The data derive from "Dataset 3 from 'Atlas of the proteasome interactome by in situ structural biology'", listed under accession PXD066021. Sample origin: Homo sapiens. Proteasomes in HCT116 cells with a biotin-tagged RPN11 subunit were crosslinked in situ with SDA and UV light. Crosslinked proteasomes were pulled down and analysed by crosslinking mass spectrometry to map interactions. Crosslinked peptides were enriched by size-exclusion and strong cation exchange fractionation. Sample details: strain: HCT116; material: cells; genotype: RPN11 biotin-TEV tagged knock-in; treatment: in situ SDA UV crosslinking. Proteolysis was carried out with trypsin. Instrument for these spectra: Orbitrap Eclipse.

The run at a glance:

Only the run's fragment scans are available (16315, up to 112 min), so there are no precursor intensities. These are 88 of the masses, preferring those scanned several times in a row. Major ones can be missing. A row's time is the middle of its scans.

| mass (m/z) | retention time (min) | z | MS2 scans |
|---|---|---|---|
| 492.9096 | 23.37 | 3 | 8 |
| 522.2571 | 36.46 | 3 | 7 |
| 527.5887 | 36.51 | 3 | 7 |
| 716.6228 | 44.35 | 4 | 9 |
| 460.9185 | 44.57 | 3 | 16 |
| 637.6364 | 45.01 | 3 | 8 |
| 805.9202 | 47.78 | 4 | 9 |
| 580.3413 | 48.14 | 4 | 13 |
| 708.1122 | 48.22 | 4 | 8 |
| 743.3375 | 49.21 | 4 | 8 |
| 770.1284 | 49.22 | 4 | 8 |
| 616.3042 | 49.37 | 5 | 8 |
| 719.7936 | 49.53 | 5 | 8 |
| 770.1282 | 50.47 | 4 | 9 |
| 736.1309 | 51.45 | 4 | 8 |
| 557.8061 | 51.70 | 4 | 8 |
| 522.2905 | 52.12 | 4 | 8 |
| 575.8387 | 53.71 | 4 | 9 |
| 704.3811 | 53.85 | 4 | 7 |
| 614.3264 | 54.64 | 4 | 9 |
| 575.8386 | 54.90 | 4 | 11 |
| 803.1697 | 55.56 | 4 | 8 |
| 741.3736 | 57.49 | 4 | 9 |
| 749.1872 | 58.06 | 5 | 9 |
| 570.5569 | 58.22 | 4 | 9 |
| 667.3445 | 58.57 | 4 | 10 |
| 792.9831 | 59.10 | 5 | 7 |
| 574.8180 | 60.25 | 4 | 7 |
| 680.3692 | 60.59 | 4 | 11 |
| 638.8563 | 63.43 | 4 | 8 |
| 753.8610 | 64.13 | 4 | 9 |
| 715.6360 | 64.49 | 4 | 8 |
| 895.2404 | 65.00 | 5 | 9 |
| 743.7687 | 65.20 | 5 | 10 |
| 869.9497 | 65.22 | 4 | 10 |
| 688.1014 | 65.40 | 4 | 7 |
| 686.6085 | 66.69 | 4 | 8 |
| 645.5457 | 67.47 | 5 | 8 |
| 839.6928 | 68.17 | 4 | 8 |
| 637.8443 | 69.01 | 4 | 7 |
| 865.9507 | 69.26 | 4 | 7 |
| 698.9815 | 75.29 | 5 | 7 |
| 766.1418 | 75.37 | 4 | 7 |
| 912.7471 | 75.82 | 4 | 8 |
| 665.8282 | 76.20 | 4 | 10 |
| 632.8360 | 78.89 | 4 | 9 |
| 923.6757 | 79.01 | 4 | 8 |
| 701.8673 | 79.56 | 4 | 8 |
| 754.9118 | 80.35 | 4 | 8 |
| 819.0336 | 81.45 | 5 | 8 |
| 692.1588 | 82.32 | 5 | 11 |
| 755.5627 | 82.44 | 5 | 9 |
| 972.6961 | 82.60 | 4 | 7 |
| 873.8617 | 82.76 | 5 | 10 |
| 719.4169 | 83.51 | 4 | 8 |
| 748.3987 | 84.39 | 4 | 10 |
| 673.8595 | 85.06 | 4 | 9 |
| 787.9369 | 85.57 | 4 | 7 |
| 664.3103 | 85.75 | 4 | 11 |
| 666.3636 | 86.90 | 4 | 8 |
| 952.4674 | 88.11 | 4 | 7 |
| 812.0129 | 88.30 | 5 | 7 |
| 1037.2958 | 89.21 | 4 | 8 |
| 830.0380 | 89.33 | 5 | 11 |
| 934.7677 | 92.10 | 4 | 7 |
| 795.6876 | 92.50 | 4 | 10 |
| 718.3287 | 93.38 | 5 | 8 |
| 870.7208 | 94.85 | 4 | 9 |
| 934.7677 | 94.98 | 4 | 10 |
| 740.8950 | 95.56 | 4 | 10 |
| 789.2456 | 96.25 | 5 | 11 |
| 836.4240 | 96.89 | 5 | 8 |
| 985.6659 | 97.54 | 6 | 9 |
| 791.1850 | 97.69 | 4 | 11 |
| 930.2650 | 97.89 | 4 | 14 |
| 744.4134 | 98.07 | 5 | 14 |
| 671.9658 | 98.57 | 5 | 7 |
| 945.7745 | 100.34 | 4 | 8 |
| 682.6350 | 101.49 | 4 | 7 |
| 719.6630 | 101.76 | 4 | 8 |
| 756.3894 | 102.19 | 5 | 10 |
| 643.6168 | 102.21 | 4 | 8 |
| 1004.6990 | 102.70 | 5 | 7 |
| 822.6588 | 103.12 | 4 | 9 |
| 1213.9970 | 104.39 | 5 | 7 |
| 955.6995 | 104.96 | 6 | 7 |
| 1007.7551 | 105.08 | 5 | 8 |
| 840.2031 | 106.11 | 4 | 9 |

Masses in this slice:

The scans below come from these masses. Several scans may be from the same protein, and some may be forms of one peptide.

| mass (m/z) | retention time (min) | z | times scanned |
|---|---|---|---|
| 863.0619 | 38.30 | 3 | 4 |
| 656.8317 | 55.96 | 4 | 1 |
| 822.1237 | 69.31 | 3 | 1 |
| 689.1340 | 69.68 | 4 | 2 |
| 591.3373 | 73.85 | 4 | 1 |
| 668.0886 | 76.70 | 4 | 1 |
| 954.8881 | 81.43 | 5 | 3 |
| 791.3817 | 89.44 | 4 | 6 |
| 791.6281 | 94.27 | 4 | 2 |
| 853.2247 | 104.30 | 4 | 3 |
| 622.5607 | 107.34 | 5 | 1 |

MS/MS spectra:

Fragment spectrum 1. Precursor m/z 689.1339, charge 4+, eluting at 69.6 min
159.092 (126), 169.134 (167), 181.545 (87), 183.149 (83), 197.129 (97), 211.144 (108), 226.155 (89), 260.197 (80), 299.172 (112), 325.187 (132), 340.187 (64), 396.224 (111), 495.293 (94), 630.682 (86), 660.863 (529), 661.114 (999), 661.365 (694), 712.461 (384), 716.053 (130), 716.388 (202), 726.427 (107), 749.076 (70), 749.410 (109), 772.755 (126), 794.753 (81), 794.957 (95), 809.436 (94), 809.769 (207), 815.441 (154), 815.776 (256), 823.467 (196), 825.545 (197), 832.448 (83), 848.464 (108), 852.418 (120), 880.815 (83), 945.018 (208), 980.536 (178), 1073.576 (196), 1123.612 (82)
Likeliest peptide: IPVQAVWAGWGHASENPKLPELLLK (99%)
From: Acetyl-CoA carboxylase 1 (ACACA, Q13085)
Peak assignments: 661.11 y24^4 13C, 661.37 y24^4 13C2, 660.86 y24^4, 712.46 y6, 815.78 y22^3 13C, 945.02 y17^2, 716.39 y19^3 13C, 825.55 y7, 823.47 y15^2, 1073.58 y19^2, 980.54 y18^2, 815.44 y22^3, 325.19 internal PVQ, 716.05 y19^3, 772.76 y21^3, 159.09 W immonium, 852.42 b16^2, 299.17 internal VQA, 396.22 internal PVQA, 749.41 y20^3 13C, 848.46 y23^3, 211.14 b2, 726.43 y13^2, 794.96 y14^2, 495.29 internal PVQAV, 880.82 y24^3, 183.15 a2, 260.20 y2, 749.08 y20^3, 340.19 internal LPE

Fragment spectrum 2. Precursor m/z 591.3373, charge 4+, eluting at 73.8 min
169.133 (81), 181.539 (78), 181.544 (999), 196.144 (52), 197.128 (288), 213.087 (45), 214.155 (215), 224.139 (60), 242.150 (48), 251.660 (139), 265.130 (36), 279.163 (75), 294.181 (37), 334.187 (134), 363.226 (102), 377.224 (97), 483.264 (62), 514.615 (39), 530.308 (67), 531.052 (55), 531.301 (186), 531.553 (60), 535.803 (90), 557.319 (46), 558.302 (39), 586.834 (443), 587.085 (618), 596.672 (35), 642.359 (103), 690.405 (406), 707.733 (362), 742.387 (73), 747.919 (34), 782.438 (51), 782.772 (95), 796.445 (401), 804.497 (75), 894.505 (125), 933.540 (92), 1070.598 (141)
Likeliest peptide: QIPVHPVPDPLVHEVLNLAFK (99%)
From: Protein furry homolog-like (FRYL, O94915)
Peak assignments: 587.09 parent-NH3^4, 586.83 parent-H2O^4, 690.41 y12^2, 796.45 y14^2, 707.73 y19^3, 197.13 internal PV, 214.16 a2, 531.30 y14^3, 1070.60 y9, 334.19 internal PVH, 894.51 y16^2, 642.36 y17^3, 377.22 b7-H2O^2, 933.54 y8, 535.80 y9^2, 169.13 internal PV-CO, 804.50 y7, 279.16 b5-H2O^2, 530.31 internal PVHPV, 483.26 b9-H2O^2, 224.14 b2-H2O, 531.05 y19^4, 242.15 b2, 557.32 b5-H2O, 213.09 internal PD, 558.30 b5-NH3, 294.18 y2, 596.67 y16^3, 747.92 y13^2

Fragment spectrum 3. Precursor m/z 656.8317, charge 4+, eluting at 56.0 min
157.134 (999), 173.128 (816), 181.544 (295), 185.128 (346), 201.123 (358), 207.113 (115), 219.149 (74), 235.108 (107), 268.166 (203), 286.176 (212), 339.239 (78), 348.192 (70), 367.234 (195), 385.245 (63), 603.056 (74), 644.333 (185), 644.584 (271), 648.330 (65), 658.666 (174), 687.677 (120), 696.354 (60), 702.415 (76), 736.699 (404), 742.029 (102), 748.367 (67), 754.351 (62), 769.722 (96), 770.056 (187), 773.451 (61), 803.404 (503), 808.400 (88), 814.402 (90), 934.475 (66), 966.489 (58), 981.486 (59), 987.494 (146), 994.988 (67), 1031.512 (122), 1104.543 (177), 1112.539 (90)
Likeliest peptide: no peptide assigned

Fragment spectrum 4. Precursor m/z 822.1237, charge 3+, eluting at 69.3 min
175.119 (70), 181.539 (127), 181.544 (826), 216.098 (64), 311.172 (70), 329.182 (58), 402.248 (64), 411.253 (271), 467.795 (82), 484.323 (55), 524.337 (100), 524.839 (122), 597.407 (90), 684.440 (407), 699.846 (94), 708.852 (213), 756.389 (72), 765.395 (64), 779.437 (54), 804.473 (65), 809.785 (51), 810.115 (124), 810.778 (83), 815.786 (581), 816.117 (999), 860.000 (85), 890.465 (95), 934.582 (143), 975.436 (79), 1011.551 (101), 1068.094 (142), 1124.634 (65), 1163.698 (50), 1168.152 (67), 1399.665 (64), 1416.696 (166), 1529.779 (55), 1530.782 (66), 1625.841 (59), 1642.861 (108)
Likeliest peptide: EKVIPDEVHQNQILRELYLK (60%) / none of these (40%)
From: Cilia- and flagella-associated protein 144 (CFAP144, A6NL82), if the peptide is right
Peak assignments: 816.12 parent-H2O^3, 411.25 y6^2, 934.58 y7, 524.84 y8^2 13C, 524.34 y8^2, 467.80 y7^2, 804.47 y6-NH3, 402.25 y6-H2O^2

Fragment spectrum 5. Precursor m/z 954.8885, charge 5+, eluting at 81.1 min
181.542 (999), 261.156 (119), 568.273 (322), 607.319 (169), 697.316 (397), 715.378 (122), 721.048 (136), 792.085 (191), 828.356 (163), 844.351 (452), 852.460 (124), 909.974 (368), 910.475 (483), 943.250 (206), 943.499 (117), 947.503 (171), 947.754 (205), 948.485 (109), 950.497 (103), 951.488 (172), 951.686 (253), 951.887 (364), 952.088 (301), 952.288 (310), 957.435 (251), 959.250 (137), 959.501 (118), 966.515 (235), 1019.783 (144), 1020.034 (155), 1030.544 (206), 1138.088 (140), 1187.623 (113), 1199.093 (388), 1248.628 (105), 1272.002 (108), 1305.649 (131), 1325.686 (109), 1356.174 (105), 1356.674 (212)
Likeliest peptide: not identified

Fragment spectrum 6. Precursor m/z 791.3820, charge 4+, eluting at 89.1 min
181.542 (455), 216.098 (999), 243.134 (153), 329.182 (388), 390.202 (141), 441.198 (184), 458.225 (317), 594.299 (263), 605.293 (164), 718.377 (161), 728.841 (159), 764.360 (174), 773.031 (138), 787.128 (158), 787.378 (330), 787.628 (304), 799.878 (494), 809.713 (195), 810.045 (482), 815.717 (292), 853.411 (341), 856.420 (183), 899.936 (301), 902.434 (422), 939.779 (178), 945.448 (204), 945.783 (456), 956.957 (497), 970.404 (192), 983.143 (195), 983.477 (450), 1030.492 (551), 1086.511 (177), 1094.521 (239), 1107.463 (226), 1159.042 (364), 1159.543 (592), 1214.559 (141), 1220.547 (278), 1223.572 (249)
Likeliest peptide: TNLEFLQEQFNSIAAHVLHC[+57.0215]TDSGFGAR (99%)
From: Large proline-rich protein BAG6 (BAG6, P46379)
Peak assignments: 216.10 b2, 1159.54 y21^2 13C, 1030.49 y19^2, 956.96 y18^2, 799.88 y15^2, 945.78 y25^3 13C, 983.48 y26^3 13C, 902.43 y24^3, 329.18 b3, 1159.04 y21^2, 853.41 y23^3, 787.38 parent-NH3^4 13C, 458.23 b4, 787.63 parent-NH3^4 13C2, 899.94 y17^2, 815.72 y22^3, 1220.55 y11, 594.30 y6, 1094.52 y20^2, 1107.46 y10, 945.45 y25^3, 983.14 y26^3, 970.40 y9, 441.20 b4-NH3, 856.42 y16^2, 1086.51 b9-NH3, 764.36 y14^2, 605.29 b5, 718.38 b6, 728.84 y13^2, 787.13 parent-NH3^4, 243.13 internal LE, 390.20 internal LEF, 1214.56 y22-NH3^2, 773.03 y21^3

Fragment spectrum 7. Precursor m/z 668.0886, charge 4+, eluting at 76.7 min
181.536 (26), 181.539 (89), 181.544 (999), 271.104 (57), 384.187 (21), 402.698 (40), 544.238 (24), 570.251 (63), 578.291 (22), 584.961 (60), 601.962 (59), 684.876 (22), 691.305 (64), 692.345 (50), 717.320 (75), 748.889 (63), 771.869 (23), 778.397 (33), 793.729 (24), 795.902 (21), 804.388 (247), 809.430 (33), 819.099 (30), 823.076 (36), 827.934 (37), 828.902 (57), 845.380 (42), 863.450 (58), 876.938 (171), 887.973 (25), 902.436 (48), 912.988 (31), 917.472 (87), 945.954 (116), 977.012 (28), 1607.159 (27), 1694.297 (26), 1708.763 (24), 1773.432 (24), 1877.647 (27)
Likeliest peptide: EREEFLIPIYHQVAVQFADLHD (99%)
From: Acetyl-CoA carboxylase 1 (ACACA, Q13085)
Peak assignments: 804.39 b6, 876.94 y15^2, 917.47 b7, 717.32 y6, 691.31 b5, 570.25 y5, 584.96 y15^3, 863.45 b14^2, 271.10 y2, 845.38 y7, 402.70 b6^2, 827.93 b13^2, 778.40 b12^2, 912.99 b15^2, 977.01 b16^2, 544.24 b4, 771.87 y13^2, 384.19 y3

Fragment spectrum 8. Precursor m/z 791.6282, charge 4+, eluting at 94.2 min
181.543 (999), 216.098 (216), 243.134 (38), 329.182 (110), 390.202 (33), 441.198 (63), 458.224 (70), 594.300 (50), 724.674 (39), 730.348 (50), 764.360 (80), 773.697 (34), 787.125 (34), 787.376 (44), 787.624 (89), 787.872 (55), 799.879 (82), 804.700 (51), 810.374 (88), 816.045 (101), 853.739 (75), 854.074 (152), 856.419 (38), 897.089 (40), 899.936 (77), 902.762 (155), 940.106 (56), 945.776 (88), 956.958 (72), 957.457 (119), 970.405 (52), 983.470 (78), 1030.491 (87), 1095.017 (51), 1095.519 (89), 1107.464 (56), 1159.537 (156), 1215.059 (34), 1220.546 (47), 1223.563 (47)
Against scan 6, the neutral mass is about 0.98 Da heavier. Shared peaks include that scan's y10, y11, y14^2, y15^2, y16^2, y17^2, y18^2 and y19^2. Moved by the same mass, divided by the ion's charge: that scan's y20^2 to 1095.02, y21^2 to 1159.54, y22^3 to 816.05, y23^3 to 853.74, y24^3 to 902.76.
Likeliest peptide: TNLEFLQEQ[+0.9840]FNSIAAHVLHC[+57.0215]TDSGFGAR (95%)
From: Large proline-rich protein BAG6 (BAG6, P46379)
Peak assignments: 216.10 b2, 1159.54 y21^2, 902.76 y24^3, 854.07 y23^3 13C, 957.46 y18^2 13C, 329.18 b3, 816.05 y22^3, 1095.52 y20^2 13C, 787.62 parent-NH3^4 13C, 810.37 y8, 945.78 y25^3, 1030.49 y19^2, 799.88 y15^2, 764.36 y14^2, 983.47 y26^3, 899.94 y17^2, 853.74 y23^3, 956.96 y18^2, 458.22 b4, 441.20 b4-NH3, 1107.46 y10, 787.87 parent-NH3^4 13C2, 970.41 y9, 1095.02 y20^2, 594.30 y6, 730.35 y20^3, 1223.56 y22^2, 1220.55 y11, 787.38 parent-NH3^4, 856.42 y16^2, 243.13 internal LE, 1215.06 y22-NH3^2, 787.13 parent-H2O^4, 390.20 internal LEF

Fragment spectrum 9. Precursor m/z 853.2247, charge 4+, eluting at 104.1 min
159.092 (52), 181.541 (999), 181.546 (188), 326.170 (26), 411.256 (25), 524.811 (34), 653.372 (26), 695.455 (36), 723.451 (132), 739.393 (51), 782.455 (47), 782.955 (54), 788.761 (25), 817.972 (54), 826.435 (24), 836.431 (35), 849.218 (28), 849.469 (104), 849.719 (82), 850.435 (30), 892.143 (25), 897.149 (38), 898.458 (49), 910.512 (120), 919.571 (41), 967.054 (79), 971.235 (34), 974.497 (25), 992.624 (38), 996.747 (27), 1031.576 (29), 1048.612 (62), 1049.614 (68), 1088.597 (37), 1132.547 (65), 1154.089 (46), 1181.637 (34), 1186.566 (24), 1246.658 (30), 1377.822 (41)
Likeliest peptide: LGRLPSVPVEWNEINAAWGQTVLLLHALANK (90%)
From: Beclin-1 (BECN1, Q14457)
Peak assignments: 723.45 b7, 910.51 y17^2, 967.05 y18^2, 1049.61 b10 13C, 1048.61 b10, 782.96 y14^2 13C, 817.97 y15^2, 159.09 W immonium, 739.39 b13^2, 782.46 y14^2, 919.57 b9, 1377.82 y13, 992.62 y9, 1088.60 y20^2, 695.46 a7, 1181.64 y21^2, 524.81 b10^2, 1031.58 y19^2, 326.17 internal PVE, 653.37 y6

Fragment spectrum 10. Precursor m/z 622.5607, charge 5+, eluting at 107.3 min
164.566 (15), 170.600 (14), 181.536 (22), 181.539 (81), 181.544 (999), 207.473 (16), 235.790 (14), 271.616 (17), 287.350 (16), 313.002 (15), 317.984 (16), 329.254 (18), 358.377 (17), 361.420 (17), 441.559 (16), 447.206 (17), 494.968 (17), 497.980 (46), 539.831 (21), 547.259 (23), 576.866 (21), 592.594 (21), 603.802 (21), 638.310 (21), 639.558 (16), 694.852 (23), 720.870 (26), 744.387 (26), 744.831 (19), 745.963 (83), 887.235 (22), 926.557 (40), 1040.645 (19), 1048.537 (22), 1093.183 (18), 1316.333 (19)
Likeliest peptide: VPHSVDC[+57.0215]LQGILSVIPLQLLAFHLAVLR (60%) / none of these (40%)
From: Glutamine--fructose-6-phosphate aminotransferase [isomerizing] 1 (GFPT1, Q06210), if the peptide is right
Peak assignments: 745.96 y13^2, 926.56 y8, 744.39 b14-H2O^2, 547.26 b10^2, 694.85 b13-H2O^2, 576.87 y10^2, 603.80 b11^2

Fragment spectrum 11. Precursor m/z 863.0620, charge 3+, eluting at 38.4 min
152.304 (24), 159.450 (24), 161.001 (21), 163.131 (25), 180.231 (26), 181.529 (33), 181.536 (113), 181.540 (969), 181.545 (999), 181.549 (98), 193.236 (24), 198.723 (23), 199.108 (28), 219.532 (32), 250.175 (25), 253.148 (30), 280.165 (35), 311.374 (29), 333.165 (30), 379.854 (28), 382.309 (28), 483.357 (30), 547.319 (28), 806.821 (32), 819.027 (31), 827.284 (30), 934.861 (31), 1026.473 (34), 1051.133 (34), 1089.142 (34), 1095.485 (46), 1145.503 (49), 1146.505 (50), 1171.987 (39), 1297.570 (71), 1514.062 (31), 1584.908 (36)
Likeliest peptide: unassigned

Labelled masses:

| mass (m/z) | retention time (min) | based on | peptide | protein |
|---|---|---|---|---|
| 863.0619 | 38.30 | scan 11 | unknown | - |
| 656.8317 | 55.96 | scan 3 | unknown | - |
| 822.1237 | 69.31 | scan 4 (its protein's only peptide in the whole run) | EKVIPDEVHQNQILRELYLK (uncertain) | CFAP144, if the peptide is right (rests on one peptide) |
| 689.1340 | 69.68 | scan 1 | IPVQAVWAGWGHASENPKLPELLLK | ACACA |
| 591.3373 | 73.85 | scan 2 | QIPVHPVPDPLVHEVLNLAFK | FRYL |
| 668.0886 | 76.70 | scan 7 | EREEFLIPIYHQVAVQFADLHD | ACACA |
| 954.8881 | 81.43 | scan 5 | unknown | - |
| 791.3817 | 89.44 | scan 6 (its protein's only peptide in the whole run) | TNLEFLQEQFNSIAAHVLHC[+57.0215]TDSGFGAR | BAG6 (rests on one peptide) |
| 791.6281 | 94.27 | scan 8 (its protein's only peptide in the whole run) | TNLEFLQEQ[+0.9840]FNSIAAHVLHC[+57.0215]TDSGFGAR | BAG6 (rests on one peptide) |
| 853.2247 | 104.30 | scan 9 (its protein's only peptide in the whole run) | LGRLPSVPVEWNEINAAWGQTVLLLHALANK | BECN1 (rests on one peptide) |
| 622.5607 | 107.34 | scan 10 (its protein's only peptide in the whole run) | VPHSVDC[+57.0215]LQGILSVIPLQLLAFHLAVLR (uncertain) | GFPT1, if the peptide is right (rests on one peptide) |

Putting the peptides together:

- Scans 1 and 7: 2 peptides of Acetyl-CoA carboxylase 1 (ACACA, Q13085). These scans cover residues 200-224 and 2170-2191 of its 2346 residues.